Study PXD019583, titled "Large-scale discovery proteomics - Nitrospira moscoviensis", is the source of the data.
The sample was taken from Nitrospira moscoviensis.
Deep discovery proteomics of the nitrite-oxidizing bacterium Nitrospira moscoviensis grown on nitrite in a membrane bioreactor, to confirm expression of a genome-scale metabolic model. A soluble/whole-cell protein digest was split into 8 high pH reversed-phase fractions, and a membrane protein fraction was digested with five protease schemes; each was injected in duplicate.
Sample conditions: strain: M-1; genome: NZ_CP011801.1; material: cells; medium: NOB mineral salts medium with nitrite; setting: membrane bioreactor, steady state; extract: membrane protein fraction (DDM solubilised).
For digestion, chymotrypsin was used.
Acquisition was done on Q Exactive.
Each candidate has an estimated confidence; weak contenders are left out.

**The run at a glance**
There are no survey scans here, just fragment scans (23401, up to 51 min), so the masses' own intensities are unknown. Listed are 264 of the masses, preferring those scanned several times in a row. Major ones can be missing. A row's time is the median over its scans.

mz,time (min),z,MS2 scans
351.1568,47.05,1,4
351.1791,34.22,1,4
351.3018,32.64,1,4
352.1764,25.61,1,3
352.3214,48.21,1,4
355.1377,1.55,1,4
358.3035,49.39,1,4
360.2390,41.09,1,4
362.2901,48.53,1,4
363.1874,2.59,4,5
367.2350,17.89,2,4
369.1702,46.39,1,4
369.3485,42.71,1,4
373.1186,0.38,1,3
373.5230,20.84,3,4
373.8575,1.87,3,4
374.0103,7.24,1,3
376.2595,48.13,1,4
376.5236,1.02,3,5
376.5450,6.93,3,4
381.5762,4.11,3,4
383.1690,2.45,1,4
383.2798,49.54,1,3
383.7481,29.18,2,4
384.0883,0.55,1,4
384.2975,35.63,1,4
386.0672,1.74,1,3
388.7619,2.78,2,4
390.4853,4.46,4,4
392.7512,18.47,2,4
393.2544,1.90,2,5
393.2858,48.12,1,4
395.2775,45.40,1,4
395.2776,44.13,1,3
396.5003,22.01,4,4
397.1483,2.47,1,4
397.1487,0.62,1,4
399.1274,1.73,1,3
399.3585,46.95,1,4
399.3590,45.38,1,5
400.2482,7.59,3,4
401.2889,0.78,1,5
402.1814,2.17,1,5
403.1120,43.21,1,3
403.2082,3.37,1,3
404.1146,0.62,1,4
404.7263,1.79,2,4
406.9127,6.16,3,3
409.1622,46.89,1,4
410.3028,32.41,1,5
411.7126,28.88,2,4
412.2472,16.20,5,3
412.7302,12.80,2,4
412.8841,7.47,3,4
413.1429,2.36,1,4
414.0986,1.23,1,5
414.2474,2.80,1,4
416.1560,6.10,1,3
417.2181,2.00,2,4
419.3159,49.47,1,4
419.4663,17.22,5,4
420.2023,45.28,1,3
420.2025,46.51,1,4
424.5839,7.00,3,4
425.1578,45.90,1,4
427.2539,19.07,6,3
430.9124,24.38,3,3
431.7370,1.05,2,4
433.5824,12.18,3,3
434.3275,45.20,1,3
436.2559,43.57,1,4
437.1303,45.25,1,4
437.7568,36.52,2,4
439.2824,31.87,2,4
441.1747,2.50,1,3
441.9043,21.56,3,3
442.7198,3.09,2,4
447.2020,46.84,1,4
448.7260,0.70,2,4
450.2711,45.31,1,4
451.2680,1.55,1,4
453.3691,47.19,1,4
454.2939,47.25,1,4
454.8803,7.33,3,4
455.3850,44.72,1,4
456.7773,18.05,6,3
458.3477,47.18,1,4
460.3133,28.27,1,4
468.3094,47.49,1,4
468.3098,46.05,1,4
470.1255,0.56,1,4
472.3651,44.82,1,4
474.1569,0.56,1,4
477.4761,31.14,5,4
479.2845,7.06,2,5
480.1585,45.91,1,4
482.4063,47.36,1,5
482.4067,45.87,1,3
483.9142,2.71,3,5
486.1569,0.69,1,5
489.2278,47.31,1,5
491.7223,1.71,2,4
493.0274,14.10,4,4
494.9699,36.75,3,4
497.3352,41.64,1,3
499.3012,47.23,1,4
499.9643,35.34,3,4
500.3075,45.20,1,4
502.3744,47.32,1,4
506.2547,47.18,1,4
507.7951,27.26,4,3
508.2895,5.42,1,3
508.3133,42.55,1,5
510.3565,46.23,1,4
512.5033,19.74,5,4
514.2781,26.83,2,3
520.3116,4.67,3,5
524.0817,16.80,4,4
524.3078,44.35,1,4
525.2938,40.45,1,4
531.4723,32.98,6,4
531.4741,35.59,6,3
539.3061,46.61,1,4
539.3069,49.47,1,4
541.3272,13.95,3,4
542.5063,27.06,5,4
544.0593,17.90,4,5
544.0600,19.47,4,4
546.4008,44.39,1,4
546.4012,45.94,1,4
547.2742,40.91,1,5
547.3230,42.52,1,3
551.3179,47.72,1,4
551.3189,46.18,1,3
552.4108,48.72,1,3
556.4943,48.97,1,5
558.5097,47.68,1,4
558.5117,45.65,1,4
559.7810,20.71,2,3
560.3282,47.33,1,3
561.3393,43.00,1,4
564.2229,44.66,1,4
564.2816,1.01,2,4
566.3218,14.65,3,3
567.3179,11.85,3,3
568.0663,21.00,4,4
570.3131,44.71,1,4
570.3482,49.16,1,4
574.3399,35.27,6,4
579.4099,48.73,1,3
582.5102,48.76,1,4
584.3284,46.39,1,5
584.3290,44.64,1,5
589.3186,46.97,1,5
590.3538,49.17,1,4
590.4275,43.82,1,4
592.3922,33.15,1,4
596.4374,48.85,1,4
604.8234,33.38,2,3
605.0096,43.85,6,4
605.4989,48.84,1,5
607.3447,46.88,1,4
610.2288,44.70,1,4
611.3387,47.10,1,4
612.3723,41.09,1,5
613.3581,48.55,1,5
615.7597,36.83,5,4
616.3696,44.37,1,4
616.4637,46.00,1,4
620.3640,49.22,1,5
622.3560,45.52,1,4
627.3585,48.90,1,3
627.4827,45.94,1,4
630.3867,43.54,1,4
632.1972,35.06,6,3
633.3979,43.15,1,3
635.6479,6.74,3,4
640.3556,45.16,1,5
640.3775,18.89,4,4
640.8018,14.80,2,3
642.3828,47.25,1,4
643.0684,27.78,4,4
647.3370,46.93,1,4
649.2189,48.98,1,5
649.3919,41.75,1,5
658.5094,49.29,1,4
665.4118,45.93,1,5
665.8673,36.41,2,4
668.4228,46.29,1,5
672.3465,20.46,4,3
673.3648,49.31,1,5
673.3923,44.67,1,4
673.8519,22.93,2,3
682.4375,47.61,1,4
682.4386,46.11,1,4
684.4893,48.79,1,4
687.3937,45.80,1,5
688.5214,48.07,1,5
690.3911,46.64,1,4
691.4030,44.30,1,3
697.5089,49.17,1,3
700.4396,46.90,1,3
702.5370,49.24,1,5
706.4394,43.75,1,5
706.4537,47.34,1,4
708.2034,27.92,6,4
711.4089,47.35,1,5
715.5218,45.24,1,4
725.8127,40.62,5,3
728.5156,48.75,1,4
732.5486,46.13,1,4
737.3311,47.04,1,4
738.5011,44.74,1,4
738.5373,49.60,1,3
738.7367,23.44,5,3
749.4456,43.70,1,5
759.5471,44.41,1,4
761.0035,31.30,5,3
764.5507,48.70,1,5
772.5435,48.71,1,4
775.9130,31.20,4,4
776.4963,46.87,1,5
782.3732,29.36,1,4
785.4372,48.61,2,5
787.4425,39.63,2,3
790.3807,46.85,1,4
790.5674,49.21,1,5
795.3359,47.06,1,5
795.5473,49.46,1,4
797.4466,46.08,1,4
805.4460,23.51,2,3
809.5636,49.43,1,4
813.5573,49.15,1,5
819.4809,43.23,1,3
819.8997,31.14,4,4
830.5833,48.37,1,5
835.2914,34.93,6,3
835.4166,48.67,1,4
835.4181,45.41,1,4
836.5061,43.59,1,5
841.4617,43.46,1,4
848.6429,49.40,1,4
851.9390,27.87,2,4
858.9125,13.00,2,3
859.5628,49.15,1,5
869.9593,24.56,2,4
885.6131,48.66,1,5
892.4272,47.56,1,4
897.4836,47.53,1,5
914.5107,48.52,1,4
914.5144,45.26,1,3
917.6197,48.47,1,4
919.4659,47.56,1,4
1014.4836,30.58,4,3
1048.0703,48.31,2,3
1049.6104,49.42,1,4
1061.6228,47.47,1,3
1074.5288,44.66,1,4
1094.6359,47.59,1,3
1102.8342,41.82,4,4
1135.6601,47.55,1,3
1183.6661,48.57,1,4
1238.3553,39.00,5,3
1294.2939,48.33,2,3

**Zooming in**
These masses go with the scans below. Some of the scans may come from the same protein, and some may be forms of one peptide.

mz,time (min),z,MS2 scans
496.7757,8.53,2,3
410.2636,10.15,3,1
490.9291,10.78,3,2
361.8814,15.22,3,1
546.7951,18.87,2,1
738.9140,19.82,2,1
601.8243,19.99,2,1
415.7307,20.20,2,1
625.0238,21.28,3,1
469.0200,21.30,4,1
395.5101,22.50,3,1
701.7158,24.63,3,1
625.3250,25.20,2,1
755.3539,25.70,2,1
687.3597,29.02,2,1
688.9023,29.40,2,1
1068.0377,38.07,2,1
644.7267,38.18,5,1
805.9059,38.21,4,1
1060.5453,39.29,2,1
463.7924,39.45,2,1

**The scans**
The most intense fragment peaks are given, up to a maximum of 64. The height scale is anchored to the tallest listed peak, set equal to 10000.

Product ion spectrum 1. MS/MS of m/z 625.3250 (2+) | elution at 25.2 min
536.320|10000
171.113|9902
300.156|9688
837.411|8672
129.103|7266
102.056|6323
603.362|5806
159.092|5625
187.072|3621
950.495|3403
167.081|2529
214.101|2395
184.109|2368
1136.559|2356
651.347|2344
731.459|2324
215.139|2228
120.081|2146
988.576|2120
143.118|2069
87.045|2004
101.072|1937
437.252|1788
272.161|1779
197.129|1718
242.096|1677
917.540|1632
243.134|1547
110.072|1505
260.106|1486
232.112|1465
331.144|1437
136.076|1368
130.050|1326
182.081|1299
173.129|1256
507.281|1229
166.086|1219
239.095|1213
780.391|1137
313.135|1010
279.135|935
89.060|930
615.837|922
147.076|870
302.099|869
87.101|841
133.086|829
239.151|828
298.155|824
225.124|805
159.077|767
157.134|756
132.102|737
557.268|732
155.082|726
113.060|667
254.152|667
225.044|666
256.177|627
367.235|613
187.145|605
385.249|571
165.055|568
Peak labels:
- y_1 +Y, 182.081
- y_3 +RV, 437.252
- y_4 +V, 536.320
- y_5 +D, 651.347
- y_6 +E, 780.391
- y_7 +G, 837.411
- y_8 +L, 950.495
- y_10 +GE, 1136.559
- b_2 +LG, 171.113
- b_3 +E, 300.156
- a_2, 143.118
- a_3, 272.161
- internal-GED, 302.099
- imm(E), 102.056
- imm(Y), 136.076
Call: LGELGEDVRVY 0.99
Likely interfering peptide: QMAWKPRLAF [z=2] - y_1 166.086, b_2 260.106, b_3 331.144, y_5 603.362, y_6 731.459, y_7 917.540, y_8 988.576

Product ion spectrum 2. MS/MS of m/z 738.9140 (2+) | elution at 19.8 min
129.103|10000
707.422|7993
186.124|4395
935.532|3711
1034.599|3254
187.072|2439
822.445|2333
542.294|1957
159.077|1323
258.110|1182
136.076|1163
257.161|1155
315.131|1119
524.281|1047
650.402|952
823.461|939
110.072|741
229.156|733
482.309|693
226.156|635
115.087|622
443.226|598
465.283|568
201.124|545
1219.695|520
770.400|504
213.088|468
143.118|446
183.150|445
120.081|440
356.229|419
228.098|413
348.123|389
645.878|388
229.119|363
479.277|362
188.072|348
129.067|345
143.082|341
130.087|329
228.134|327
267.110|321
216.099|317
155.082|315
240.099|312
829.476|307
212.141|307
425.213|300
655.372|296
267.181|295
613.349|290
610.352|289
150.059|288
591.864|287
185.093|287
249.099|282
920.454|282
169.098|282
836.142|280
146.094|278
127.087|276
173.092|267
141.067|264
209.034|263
Peak labels:
- y_2 +PL, 229.156
- y_4 +PR, 482.309
- y_6 +PA, 650.402
- y_7 +G, 707.422
- y_8 +D, 822.445
- y_9 +L, 935.532
- y_10 +V, 1034.599
- y_12 +GK, 1219.695
- y_12^2, 610.352
- y_13^2 +A, 645.878
- b_2 +DA, 187.072
- b_3 +A, 258.110
- b_4 +G, 315.131
- b_5 +K, 443.226
- b_6 +V, 542.294
- b_7 +L, 655.372
- b_8 +D, 770.400
- y_4-17, 465.283
- b_3-18, 240.099
- b_5-18, 425.213
- b_6-18, 524.281
- a_2, 159.077
- internal-AA-28, 115.087
- internal-GP-28, 127.087
- internal-AG, 129.067
- internal-AA, 143.082
- internal-GP, 155.082
- internal-PA, 169.098
- internal-GK, 186.124
- internal-LD-28, 201.124
- internal-LD, 229.119
- internal-AGK, 257.161
- internal-AGKV, 356.229
Call: DAAGKVLDGPAPRPL 0.99

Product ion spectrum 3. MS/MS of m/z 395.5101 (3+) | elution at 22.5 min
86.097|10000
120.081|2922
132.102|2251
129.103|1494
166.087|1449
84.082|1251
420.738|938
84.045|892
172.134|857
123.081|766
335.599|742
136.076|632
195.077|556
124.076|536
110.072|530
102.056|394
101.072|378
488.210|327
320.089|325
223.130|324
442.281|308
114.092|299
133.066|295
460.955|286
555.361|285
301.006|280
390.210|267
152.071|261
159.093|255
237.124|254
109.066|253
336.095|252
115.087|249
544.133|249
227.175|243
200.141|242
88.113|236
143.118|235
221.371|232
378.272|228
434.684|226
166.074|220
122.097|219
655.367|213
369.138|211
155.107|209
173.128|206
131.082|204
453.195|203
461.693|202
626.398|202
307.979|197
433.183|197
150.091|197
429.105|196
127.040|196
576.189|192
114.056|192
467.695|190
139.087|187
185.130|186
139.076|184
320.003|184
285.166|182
Peak labels: none
Call: no peptide assigned

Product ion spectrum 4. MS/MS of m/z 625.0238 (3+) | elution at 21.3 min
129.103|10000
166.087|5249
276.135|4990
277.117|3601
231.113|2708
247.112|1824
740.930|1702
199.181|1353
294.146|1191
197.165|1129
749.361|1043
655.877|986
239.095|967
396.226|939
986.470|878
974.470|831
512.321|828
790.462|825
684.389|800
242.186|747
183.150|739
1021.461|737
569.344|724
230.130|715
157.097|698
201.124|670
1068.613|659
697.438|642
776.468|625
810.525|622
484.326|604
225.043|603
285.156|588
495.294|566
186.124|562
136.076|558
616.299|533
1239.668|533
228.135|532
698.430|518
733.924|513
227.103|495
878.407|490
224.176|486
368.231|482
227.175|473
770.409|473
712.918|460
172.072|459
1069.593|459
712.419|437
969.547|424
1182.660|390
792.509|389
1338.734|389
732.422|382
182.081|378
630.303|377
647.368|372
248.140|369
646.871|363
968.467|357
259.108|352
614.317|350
Peak labels:
- y_1 +F, 166.087
- y_2 +Q, 294.146
- b_2 +KI, 242.186
- b_5 +GNV, 512.321
- b_6 +G, 569.344
- b_7 +K, 697.438
- b_8 +I, 810.525
- b_12^2, 655.877
- b_13^2 +I, 712.419
- b_14^2 +G, 740.930
- b_15^2 +V, 790.462
- y_2-18, 276.135
- y_2-17, 277.117
- b_2-18, 224.176
- b_4-17, 396.226
- b_5-17, 495.294
- b_8-18, 792.509
- b_12-18^2, 646.871
- b_12-17^2, 647.368
- b_14-17^2, 732.422
- a_5, 484.326
- internal-IGN, 285.156
- b_13^2+i, 712.918
Call: KIGNVGKIKQEDIGVQF 0.99

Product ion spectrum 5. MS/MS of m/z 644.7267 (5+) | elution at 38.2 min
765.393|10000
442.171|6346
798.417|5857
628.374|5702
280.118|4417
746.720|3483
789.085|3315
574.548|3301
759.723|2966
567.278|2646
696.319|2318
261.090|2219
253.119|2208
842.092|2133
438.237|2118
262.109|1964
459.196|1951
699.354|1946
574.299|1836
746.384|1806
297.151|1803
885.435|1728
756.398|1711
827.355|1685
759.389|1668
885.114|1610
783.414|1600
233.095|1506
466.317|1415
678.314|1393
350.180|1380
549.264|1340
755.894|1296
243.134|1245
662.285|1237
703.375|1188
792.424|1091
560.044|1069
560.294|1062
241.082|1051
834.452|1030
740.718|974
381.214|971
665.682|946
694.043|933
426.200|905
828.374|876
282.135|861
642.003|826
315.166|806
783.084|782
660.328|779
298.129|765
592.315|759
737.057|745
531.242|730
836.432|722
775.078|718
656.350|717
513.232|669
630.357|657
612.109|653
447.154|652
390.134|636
Peak labels:
- y_2 +SF, 253.119
- y_3 +K, 381.214
- y_4 +G, 438.237
- y_5 +E, 567.278
- y_6 +E, 696.319
- y_7 +M, 827.355
- b_6, 699.354
- b_6^2, 350.180
- b_13^2, 755.894
- b_17^3, 642.003
- b_18^3 +A, 665.682
- b_19^3 +L, 703.375
- b_20^3 +E, 746.384
- b_21^3 +G, 765.393
- b_22^3 +V, 798.417
- b_23^3 +M, 842.092
- b_24^3 +E, 885.114
- y_5-18, 549.264
- y_6-18, 678.314
- internal-EGK, 315.166
- internal-MEE, 390.134
- internal-MEEG, 447.154
- b_20^3+i, 746.720
- b_13^2+i, 756.398
Call: ARRAEDNLRELADRAGEALEGVMEEGKSF 0.90

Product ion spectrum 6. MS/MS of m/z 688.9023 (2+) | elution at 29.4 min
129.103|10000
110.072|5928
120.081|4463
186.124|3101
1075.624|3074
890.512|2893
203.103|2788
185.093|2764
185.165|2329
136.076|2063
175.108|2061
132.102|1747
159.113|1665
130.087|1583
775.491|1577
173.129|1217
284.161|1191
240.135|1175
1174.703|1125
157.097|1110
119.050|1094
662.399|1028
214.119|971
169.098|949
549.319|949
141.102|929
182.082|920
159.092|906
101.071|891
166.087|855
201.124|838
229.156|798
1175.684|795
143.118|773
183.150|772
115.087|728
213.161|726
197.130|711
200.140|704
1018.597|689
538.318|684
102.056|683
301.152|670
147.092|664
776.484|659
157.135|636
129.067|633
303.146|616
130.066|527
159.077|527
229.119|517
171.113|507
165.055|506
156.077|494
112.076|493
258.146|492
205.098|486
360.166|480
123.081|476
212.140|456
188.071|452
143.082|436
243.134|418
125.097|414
Peak labels:
- y_1 +L, 132.102
- y_4 +RNF, 549.319
- y_5 +L, 662.399
- y_6 +L, 775.491
- y_7 +D, 890.512
- y_8 +K, 1018.597
- y_9 +G, 1075.624
- y_9^2, 538.318
- y_10 +V, 1174.703
- b_2 +TT, 203.103
- b_2-18, 185.093
- b_3-18, 284.161
- a_2, 175.108
- internal-TVG-18, 240.135
- internal-TVG, 258.146
- internal-GKD, 301.152
- imm(F), 120.081
Call: TTVGKDLLRNFL 0.99

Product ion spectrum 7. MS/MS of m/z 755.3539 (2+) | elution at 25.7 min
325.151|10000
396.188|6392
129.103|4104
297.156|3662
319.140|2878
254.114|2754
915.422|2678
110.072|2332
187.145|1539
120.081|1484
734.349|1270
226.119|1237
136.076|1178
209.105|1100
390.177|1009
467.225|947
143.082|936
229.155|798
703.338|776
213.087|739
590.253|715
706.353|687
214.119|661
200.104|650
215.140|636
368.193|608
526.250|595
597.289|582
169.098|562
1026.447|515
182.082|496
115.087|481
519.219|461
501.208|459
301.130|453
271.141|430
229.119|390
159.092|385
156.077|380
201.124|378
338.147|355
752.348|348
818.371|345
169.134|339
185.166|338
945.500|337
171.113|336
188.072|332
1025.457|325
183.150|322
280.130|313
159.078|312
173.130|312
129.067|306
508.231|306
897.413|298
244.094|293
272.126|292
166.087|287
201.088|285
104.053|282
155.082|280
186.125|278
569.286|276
Peak labels:
- y_1 +Y, 182.082
- y_2 +H, 319.140
- y_3 +A, 390.177
- y_4 +E, 519.219
- y_5 +A, 590.253
- y_6 +L, 703.338
- y_7 +D, 818.371
- y_8 +P, 915.422
- b_3 +(pyro)-QAA, 254.114
- b_4 +A, 325.151
- b_5 +A, 396.188
- b_6 +A, 467.225
- y_2-18, 301.130
- y_4-18, 501.208
- y_8-18, 897.413
- y_9-17, 1026.447
- a_2, 155.082
- a_3, 226.119
- a_4, 297.156
- a_5, 368.193
- internal-AA-28, 115.087
- internal-AA, 143.082
- internal-AQ, 200.104
- internal-AE, 201.088
- internal-DL-28, 201.124
- internal-AH, 209.105
- internal-PD, 213.087
- internal-AAA, 214.119
- internal-DL, 229.119
- internal-AAQ, 271.141
- internal-AEA, 272.126
- internal-EAH, 338.147
- internal-PDLAE, 526.250
- internal-PDLAEA, 597.289
- imm(H), 110.072
- imm(Y), 136.076
Call: (pyro)-QAAAAAQPDLAEAHY 0.99

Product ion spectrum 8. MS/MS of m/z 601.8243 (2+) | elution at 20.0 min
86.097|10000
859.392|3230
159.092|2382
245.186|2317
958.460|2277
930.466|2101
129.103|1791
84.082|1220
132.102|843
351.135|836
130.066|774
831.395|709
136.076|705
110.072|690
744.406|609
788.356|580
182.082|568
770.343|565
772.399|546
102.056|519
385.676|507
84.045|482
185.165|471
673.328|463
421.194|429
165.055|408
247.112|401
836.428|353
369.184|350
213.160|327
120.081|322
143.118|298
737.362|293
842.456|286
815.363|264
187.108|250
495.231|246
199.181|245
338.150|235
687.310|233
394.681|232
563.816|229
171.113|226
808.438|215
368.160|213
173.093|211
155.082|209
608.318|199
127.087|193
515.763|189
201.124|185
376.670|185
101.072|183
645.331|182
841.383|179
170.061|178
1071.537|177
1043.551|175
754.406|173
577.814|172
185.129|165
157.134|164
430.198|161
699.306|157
Peak labels:
- y_1 +L, 132.102
- y_2 +L, 245.186
- b_7, 687.310
- b_8 +T, 788.356
- b_8^2, 394.681
- b_9 +A, 859.392
- b_9^2, 430.198
- b_10 +V, 958.460
- b_11 +L, 1071.537
- b_8-18, 770.343
- b_8-18^2, 385.676
- b_9-18, 841.383
- b_9-18^2, 421.194
- a_9, 831.395
- a_10, 930.466
- a_11, 1043.551
- internal-AV-28, 143.118
- internal-AT-18, 155.082
- internal-AV, 171.113
- internal-AT, 173.093
- internal-VL-28, 185.165
- internal-VL, 213.160
- imm(E-18), 84.045
- imm(L/I), 86.097
- imm(E), 102.056
Call: ADERGSATAVLL 0.90

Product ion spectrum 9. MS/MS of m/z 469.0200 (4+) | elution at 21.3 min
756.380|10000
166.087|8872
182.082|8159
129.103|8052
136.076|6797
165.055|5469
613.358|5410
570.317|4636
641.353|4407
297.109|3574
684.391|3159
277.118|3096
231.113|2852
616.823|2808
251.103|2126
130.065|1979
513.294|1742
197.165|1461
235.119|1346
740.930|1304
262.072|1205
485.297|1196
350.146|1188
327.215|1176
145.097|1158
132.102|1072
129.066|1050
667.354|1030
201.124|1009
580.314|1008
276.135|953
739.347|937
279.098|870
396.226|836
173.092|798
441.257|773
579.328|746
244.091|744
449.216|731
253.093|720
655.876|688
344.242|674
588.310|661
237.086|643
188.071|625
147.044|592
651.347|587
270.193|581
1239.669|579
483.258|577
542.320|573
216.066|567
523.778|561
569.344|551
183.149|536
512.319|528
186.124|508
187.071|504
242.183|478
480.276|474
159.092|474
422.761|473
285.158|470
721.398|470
The same neutral mass as scan 4, at another charge and at about the same time. The peaks in common include scan 4's b_2, b_5, b_6, b_12^2, b_14^2 and y_1.
Peak labels:
- y_1 +F, 166.087
- b_2 +KI, 242.183
- b_5 +GNV, 512.319
- b_6 +G, 569.344
- b_12^2, 655.876
- b_14^2 +IG, 740.930
- y_2-18, 276.135
- y_2-17, 277.118
- b_4-17, 396.226
Call: KIGNVGKIKQEDIGVQF 0.90

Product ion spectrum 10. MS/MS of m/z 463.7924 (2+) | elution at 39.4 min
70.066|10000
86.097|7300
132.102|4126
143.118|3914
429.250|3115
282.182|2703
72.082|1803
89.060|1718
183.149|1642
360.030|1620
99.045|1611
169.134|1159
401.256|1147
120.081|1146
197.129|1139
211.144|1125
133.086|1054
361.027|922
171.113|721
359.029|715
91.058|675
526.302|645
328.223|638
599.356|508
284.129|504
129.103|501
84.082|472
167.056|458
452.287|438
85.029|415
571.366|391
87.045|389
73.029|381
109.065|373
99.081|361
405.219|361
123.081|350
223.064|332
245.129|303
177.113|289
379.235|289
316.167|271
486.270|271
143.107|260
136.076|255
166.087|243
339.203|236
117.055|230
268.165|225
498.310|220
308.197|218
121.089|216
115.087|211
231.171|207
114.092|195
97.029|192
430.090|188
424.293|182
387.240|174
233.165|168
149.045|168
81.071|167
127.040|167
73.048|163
Peak labels:
- y_1 +L, 132.102
- y_2 +V, 231.171
- y_3 +P, 328.223
- b_2 +GL, 171.113
- b_3 +P, 268.165
- b_5 +IA, 452.287
- b_6 +F, 599.356
- y_1-18, 114.092
- a_2, 143.118
- a_5, 424.293
- internal-PV-28, 169.134
- internal-LP-28, 183.149
- internal-PV, 197.129
- internal-LP, 211.144
- internal-FP, 245.129
- internal-PIA, 282.182
- internal-AFP, 316.167
- internal-PIAF, 429.250
- internal-PIAFP, 526.302
- imm(P), 70.066
- imm(V), 72.082
- imm(L/I), 86.097
- imm(F), 120.081
Call: GLPIAFPVL 0.75

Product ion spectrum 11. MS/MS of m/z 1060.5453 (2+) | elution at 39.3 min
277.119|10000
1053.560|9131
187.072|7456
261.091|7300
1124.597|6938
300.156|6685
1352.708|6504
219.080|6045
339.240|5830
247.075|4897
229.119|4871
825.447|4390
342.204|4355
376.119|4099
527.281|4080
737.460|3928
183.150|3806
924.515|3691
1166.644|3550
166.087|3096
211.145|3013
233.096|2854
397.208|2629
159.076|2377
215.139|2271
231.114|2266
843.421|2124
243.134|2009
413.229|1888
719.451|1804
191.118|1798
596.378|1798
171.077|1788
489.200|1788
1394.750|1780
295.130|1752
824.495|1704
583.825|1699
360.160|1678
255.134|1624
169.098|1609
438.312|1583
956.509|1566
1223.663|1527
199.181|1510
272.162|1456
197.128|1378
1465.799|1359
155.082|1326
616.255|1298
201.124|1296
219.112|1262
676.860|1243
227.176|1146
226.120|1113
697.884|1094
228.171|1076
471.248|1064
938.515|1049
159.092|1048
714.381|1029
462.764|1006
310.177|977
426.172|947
Peak labels:
- y_1 +F, 166.087
- y_2 +E, 295.130
- y_3 +M, 426.172
- b_2 +DA, 187.072
- b_3 +L, 300.156
- b_4 +P, 397.208
- b_7 +IKV, 737.460
- b_8 +S, 824.495
- b_12, 1124.597
- b_13 +V, 1223.663
- b_14 +E, 1352.708
- b_14^2, 676.860
- b_15 +I, 1465.799
- y_2-18, 277.119
- b_7-18, 719.451
- a_2, 159.076
- a_3, 272.162
- internal-PIK, 339.240
- internal-VEI, 342.204
- internal-IDM, 360.160
- internal-DME, 376.119
- internal-PIKV, 438.312
- internal-EIID, 471.248
- internal-IDME, 489.200
- internal-PIKVSA, 596.378
Call: DALPIKVSAGGDVEIIDMEF isolated at M+1 0.90

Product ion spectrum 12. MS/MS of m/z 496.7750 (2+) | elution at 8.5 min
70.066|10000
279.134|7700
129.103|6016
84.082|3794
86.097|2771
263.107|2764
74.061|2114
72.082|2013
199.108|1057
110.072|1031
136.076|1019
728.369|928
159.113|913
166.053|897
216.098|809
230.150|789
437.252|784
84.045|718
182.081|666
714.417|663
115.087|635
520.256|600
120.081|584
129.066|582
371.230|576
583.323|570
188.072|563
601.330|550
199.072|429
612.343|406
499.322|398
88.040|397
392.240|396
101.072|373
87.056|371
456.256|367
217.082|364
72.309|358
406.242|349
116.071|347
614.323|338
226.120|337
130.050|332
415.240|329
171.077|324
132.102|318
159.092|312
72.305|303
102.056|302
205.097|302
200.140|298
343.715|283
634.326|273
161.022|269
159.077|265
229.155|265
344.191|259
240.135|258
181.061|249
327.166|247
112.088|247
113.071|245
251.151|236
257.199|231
Peak labels:
- y_1 +Y, 182.081
- y_2 +P, 279.134
- b_2 +TN, 216.098
- b_3 +K, 344.191
- b_5 +KE, 601.330
- b_6 +I, 714.417
- b_7^2 +P, 406.242
- y_7-18^2, 437.252
- b_2-17, 199.072
- b_3-17, 327.166
- b_5-18, 583.323
- a_1, 74.061
- internal-KK, 257.199
- internal-KEI, 371.230
- internal-KKEI, 499.322
- imm(P), 70.066
- imm(E-18), 84.045
- imm(K-17), 84.082
- imm(L/I), 86.097
- imm(N), 87.056
- imm(E), 102.056
- imm(Y), 136.076
Call: TNKKEIPY 0.75

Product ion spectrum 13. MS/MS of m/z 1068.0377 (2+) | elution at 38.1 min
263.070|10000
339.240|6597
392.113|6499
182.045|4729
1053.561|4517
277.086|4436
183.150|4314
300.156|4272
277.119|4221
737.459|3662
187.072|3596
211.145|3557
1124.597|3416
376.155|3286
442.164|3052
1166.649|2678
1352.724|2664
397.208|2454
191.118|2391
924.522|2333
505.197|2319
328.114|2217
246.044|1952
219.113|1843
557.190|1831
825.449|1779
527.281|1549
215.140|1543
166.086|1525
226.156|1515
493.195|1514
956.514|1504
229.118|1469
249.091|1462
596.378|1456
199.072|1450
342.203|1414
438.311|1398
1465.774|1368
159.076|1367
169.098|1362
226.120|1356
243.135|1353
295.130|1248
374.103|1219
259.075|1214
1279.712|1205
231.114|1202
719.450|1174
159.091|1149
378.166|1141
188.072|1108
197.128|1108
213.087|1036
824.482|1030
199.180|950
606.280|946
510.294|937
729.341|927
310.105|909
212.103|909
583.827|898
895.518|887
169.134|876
Peak labels:
- y_1 +F, 166.086
- y_2 +E, 295.130
- y_3 +M(ox), 442.164
- y_4 +D, 557.190
- b_2 +DA, 187.072
- b_3 +L, 300.156
- b_4 +P, 397.208
- b_5 +I, 510.294
- b_7 +KV, 737.459
- b_8 +S, 824.482
- b_9 +A, 895.518
- b_12 +GGD, 1124.597
- b_14 +VE, 1352.724
- b_15 +I, 1465.774
- y_2-18, 277.119
- y_3-64, 378.166
- y_4-64, 493.195
- y_5-64, 606.280
- b_7-18, 719.450
- a_2, 159.076
- internal-PIK, 339.240
- internal-VEI, 342.203
- internal-DM(ox)E-18, 374.103
- internal-IDM(ox), 376.155
- internal-DM(ox)E, 392.113
- internal-PIKV, 438.311
- internal-IDM(ox)E, 505.197
- internal-PIKVSA, 596.378
Call: DALPIKVSAGGDVEIIDM(ox)EF 0.99

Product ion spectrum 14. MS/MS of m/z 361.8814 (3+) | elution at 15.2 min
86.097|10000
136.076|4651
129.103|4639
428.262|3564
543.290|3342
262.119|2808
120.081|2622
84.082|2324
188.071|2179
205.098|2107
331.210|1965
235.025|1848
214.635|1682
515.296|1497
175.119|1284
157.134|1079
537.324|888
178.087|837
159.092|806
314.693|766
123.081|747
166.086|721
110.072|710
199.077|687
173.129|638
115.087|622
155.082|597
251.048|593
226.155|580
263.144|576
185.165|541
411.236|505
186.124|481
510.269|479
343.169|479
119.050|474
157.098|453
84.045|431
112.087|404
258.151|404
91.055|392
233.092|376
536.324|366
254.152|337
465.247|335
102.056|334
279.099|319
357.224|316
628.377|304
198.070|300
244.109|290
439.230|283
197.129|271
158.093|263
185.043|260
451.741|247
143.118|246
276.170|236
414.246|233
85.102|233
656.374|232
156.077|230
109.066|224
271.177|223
Peak labels:
- y_1 +R, 175.119
- y_3 +GV, 331.210
- y_4 +P, 428.262
- y_4^2, 214.635
- y_5^2 +I, 271.177
- b_3 +SLR, 357.224
- b_4 +G, 414.246
- b_5 +E, 543.290
- b_6 +I, 656.374
- y_1-17, 158.093
- y_4-17, 411.236
- b_5-18^2, 263.144
- a_2, 173.129
- a_5, 515.296
- a_6, 628.377
- internal-PGV, 254.152
- imm(E-18), 84.045
- imm(L/I), 86.097
- imm(E), 102.056
- imm(R-17), 112.087
Call: SLRGEIPGVR 0.99

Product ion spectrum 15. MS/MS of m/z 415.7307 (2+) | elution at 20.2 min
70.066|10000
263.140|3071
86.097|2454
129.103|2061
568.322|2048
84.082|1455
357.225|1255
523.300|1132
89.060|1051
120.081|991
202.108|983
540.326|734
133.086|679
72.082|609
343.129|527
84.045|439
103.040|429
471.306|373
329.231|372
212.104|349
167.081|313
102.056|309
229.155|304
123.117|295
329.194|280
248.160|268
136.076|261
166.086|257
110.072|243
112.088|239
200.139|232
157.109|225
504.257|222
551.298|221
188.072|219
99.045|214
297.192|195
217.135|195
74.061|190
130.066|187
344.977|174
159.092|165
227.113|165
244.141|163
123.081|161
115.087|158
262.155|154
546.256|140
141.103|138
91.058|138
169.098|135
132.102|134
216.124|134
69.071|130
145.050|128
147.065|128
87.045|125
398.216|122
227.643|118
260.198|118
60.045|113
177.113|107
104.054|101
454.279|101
Peak labels:
- y_1 +F, 166.086
- y_2 +P, 263.140
- b_2 +RS, 244.141
- b_3 +L, 357.225
- b_4 +P, 454.279
- b_4^2, 227.643
- b_5 +N, 568.322
- b_2-17, 227.113
- b_5-17, 551.298
- a_3, 329.231
- a_5, 540.326
- internal-PN, 212.104
- imm(S), 60.045
- imm(P), 70.066
- imm(L/I), 86.097
- imm(R-17), 112.088
- imm(F), 120.081
Call: RSLPNPF 0.95

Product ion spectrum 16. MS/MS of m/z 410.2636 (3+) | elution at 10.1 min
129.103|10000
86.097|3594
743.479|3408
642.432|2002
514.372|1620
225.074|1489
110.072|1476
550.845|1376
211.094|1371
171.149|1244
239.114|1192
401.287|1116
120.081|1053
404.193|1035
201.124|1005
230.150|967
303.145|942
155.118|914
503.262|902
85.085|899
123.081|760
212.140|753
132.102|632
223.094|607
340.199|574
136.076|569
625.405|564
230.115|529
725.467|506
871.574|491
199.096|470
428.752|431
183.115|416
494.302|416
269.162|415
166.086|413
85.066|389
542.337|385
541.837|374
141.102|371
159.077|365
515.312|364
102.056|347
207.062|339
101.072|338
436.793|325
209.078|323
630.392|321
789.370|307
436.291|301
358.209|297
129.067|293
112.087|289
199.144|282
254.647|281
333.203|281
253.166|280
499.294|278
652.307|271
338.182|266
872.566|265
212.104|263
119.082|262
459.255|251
Peak labels:
- y_1 +I, 132.102
- y_3 +RI, 401.287
- y_4 +I, 514.372
- y_5 +Q, 642.432
- y_6 +T, 743.479
- y_7 +K, 871.574
- y_7^2, 436.291
- y_10^2 +AGT, 550.845
- b_4, 358.209
- y_5-17, 625.405
- y_6-18, 725.467
- y_10-18^2, 541.837
- b_2-17, 183.115
- b_3-18^2, 120.081
- b_4-18, 340.199
- internal-AGT-18, 212.104
- internal-AGT, 230.115
- internal-TKTQ, 459.255
- imm(L/I), 86.097
- imm(Q), 101.072
- imm(R-17), 112.087
- y_7^2+i, 436.793
- y_10-18^2+i, 542.337
Call: KAGTKTQIRII 0.99

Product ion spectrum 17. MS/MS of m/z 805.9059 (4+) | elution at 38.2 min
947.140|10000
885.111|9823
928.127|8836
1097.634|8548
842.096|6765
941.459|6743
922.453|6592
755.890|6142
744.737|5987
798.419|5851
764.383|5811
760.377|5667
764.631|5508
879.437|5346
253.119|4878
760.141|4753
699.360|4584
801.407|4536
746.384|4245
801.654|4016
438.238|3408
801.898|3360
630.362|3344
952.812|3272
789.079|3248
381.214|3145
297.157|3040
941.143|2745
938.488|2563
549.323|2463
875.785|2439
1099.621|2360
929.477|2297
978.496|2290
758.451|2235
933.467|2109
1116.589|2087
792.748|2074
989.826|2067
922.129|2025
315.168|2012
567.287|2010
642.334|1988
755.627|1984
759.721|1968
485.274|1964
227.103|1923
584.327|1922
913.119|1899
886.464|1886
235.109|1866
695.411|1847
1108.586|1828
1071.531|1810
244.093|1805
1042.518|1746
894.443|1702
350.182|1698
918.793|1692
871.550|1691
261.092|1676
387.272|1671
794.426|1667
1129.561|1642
Peak labels:
- y_2 +SF, 253.119
- y_3 +K, 381.214
- y_4 +G, 438.238
- y_5 +E, 567.287
- y_24^3, 879.437
- y_25^3 +E, 922.453
- b_5, 584.327
- b_6 +D, 699.360
- b_6^2, 350.182
- b_13^2, 755.890
- b_20^3, 746.384
- b_22^3 +GV, 798.419
- b_23^3 +M, 842.096
- b_24^3 +E, 885.111
- b_25^3 +E, 928.127
- b_26^3 +G, 947.140
- b_27^3 +K, 989.826
- y_2-18, 235.109
- precursor-17^4, 801.407
- internal-ME, 261.092
- internal-EGK-18, 297.157
- internal-EGK, 315.168
- precursor-17^4+i, 801.654
- precursor-17^4+2i, 801.898
Call: ARRAEDNLRELADRAGEALEGVMEEGKSF isolated at M+1 0.90

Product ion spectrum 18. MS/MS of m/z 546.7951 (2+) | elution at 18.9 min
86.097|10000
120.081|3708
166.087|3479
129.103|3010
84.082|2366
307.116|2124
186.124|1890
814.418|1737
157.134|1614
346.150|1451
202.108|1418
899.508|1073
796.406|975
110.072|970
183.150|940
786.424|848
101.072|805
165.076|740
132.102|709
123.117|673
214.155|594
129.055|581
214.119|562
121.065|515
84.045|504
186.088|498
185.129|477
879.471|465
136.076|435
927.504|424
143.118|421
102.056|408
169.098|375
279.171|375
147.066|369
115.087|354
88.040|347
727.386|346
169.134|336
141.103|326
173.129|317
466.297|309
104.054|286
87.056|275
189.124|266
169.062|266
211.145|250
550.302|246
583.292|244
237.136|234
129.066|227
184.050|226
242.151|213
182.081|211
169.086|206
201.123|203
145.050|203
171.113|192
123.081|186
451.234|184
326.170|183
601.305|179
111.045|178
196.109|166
Peak labels:
- y_1 +F, 166.087
- y_2 +L, 279.171
- y_9, 879.471
- b_2 +NV, 214.119
- b_8, 727.386
- b_9 +S, 814.418
- b_10 +L, 927.504
- b_2-18, 196.109
- b_9-18, 796.406
- a_1, 87.056
- a_2, 186.124
- a_9, 786.424
- a_10, 899.508
- internal-SL-28, 173.129
- internal-SL, 201.123
- imm(L/I), 86.097
- imm(F), 120.081
Call: NVVRGSGGSLF 0.75

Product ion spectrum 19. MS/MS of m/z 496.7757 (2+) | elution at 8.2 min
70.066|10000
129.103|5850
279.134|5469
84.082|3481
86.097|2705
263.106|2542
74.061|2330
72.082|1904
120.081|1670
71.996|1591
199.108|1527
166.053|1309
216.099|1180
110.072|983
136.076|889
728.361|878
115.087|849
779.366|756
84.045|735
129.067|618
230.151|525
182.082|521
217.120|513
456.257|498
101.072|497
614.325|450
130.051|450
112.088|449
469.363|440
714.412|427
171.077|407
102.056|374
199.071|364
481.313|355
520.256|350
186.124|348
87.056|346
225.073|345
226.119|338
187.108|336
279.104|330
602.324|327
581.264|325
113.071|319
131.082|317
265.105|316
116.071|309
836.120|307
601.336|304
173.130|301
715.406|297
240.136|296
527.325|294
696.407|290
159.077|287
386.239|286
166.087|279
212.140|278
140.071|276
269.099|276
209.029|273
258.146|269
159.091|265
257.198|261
Peak labels:
- y_1 +Y, 182.082
- y_2 +P, 279.134
- b_2 +TN, 216.099
- b_5 +KKE, 601.336
- b_6 +I, 714.412
- b_2-17, 199.071
- b_6-18, 696.407
- a_1, 74.061
- internal-KKE, 386.239
- imm(P), 70.066
- imm(E-18), 84.045
- imm(K-17), 84.082
- imm(L/I), 86.097
- imm(N), 87.056
- imm(E), 102.056
- imm(Y), 136.076
Call: TNKKEIPY 0.30

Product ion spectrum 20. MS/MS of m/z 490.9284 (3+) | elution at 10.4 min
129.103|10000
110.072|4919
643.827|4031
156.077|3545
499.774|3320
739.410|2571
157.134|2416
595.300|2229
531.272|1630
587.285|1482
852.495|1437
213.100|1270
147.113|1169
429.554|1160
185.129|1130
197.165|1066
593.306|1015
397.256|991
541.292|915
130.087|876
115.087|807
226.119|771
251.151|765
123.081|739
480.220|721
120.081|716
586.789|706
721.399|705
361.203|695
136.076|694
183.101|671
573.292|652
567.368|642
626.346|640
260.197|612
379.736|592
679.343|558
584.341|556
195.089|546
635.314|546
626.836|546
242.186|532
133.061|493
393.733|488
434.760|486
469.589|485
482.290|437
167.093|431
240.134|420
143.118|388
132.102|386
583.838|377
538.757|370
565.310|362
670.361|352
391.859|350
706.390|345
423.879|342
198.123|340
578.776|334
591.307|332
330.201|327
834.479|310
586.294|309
Peak labels:
- y_1 +L, 132.102
- y_9^2, 531.272
- y_10^2 +Q, 595.300
- y_11^2 +P, 643.827
- y_11^3, 429.554
- y_12^2 +A, 679.343
- b_2 +LA, 185.129
- y_10-18^2, 586.294
- y_10-17^2, 586.789
- y_11-17^2, 635.314
- a_2, 157.134
Call: LAPQSGRESREQL 0.90

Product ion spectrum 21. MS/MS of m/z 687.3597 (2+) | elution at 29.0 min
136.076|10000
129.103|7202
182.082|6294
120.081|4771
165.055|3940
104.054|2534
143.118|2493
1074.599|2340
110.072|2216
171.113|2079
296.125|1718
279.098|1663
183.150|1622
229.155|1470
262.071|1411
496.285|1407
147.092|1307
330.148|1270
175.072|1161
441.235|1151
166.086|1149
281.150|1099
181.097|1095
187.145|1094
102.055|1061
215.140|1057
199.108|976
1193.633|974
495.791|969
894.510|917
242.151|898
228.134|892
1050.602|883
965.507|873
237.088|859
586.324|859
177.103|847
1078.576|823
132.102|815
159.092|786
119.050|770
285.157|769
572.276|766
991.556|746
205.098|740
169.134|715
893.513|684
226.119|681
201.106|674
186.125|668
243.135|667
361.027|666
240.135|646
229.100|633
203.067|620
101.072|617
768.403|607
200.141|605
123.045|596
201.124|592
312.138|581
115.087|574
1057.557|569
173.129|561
Peak labels:
- y_1 +Y, 182.082
- y_2 +N, 296.125
- y_9, 1074.599
- y_10^2 +P, 586.324
- b_2 +DS, 203.067
- b_9, 965.507
- y_2-17, 279.098
- a_2, 175.072
- internal-GLN, 285.157
- imm(E), 102.055
- imm(Y), 136.076
Call: DSPPLREIGLNY 0.90

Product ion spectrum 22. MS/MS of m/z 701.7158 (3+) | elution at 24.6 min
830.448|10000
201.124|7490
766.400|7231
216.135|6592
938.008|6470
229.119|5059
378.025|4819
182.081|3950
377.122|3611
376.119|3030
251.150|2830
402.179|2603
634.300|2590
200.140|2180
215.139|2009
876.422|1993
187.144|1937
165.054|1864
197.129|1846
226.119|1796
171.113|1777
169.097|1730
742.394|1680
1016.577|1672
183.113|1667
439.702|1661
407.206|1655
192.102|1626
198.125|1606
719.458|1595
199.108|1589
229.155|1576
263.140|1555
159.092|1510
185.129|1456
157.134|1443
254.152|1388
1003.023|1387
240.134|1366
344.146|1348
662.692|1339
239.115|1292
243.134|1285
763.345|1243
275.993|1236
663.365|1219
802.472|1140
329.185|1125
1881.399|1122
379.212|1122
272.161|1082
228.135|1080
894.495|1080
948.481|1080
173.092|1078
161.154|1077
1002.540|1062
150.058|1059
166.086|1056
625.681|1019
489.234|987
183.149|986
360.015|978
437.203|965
Peak labels:
- y_1 +M, 150.058
- y_6, 634.300
- y_7 +E, 763.345
- y_8 +L, 876.422
- y_14^2, 766.400
- y_15^2 +K, 830.448
- y_16^2 +K, 894.495
- y_17^2 +S, 938.008
- y_17^3, 625.681
- y_18^2 +E, 1002.540
- b_2 +VE, 229.119
- a_2, 201.124
Call: VESKKSVIREALEAGREAM 0.99

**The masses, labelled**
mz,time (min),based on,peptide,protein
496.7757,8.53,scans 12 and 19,TNKKEIPY (uncertain),"Putative Quinol-cytochrome c reductase, FeS subunit, modulated with PRC-barrel (Modular protein) (A0A0K2G8A8), if the peptide is right"
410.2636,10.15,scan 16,KAGTKTQIRII,"Putative Quinol-cytochrome c reductase, FeS subunit, modulated with PRC-barrel (Modular protein) (A0A0K2G8A8)"
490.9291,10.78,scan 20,LAPQSGRESREQL,YtxH domain-containing protein (A0A0K2GGS7)
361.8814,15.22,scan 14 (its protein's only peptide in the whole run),SLRGEIPGVR,rpsZ (rests on one peptide)
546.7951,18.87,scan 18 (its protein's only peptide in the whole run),NVVRGSGGSLF (uncertain),"DUF948 domain-containing protein (A0A0K2GFT8), if the peptide is right (rests on one peptide)"
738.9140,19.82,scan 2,DAAGKVLDGPAPRPL,"Putative Quinol-cytochrome c reductase, FeS subunit, modulated with PRC-barrel (Modular protein) (A0A0K2G8A8)"
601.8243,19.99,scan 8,ADERGSATAVLL,YtxH domain-containing protein (A0A0K2GGS7)
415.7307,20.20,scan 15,RSLPNPF,pabA
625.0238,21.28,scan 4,KIGNVGKIKQEDIGVQF,"Putative Quinol-cytochrome c reductase, FeS subunit, modulated with PRC-barrel (Modular protein) (A0A0K2G8A8)"
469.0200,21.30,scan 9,KIGNVGKIKQEDIGVQF,"Putative Quinol-cytochrome c reductase, FeS subunit, modulated with PRC-barrel (Modular protein) (A0A0K2G8A8)"
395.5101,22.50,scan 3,not assigned,-
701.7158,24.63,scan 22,VESKKSVIREALEAGREAM,YtxH domain-containing protein (A0A0K2GGS7)
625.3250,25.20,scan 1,LGELGEDVRVY,pabA
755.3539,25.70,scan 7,(pyro)-QAAAAAQPDLAEAHY,Uncharacterized protein (A0A0K2GCT6)
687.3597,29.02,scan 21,DSPPLREIGLNY,Uncharacterized protein (A0A0K2GCT6)
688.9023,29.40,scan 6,TTVGKDLLRNFL,pabA
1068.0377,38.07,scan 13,DALPIKVSAGGDVEIIDM(ox)EF,"Putative Quinol-cytochrome c reductase, FeS subunit, modulated with PRC-barrel (Modular protein) (A0A0K2G8A8)"
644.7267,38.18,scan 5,ARRAEDNLRELADRAGEALEGVMEEGKSF,YtxH domain-containing protein (A0A0K2GGS7)
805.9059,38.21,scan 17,ARRAEDNLRELADRAGEALEGVMEEGKSF isolated at M+1,YtxH domain-containing protein (A0A0K2GGS7)
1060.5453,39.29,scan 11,DALPIKVSAGGDVEIIDMEF isolated at M+1,"Putative Quinol-cytochrome c reductase, FeS subunit, modulated with PRC-barrel (Modular protein) (A0A0K2G8A8)"
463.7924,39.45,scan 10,GLPIAFPVL (uncertain),"Putative Quinol-cytochrome c reductase, FeS subunit, modulated with PRC-barrel (Modular protein) (A0A0K2G8A8), if the peptide is right"

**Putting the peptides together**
- Scans 1, 6 and 15: 3 peptides of Aminodeoxychorismate synthase, subunit II (pabA, A0A0K2GDM0). These scans cover residues 19-29, 116-122 and 174-185 of its 187 residues.
- Scans 2, 4, 9, 11, 13 and 16: 4 peptides of Putative Quinol-cytochrome c reductase, FeS subunit, modulated with PRC-barrel (Modular protein) (NITMOv2_0734, A0A0K2G8A8). These scans cover residues 157-173 and 267-312 of its 312 residues. Scans 10, 12 and 19 may belong here too.
- Scans 5, 8, 17, 20 and 22: 4 peptides of YtxH domain-containing protein (NITMOv2_3430, A0A0K2GGS7). These scans cover residues 8-19, 35-47 and 51-98 of its 111 residues.
- Scans 7 and 21: 2 peptides of Uncharacterized protein (NITMOv2_2263, A0A0K2GCT6). These scans cover residues 67-81 and 115-126 of its 142 residues.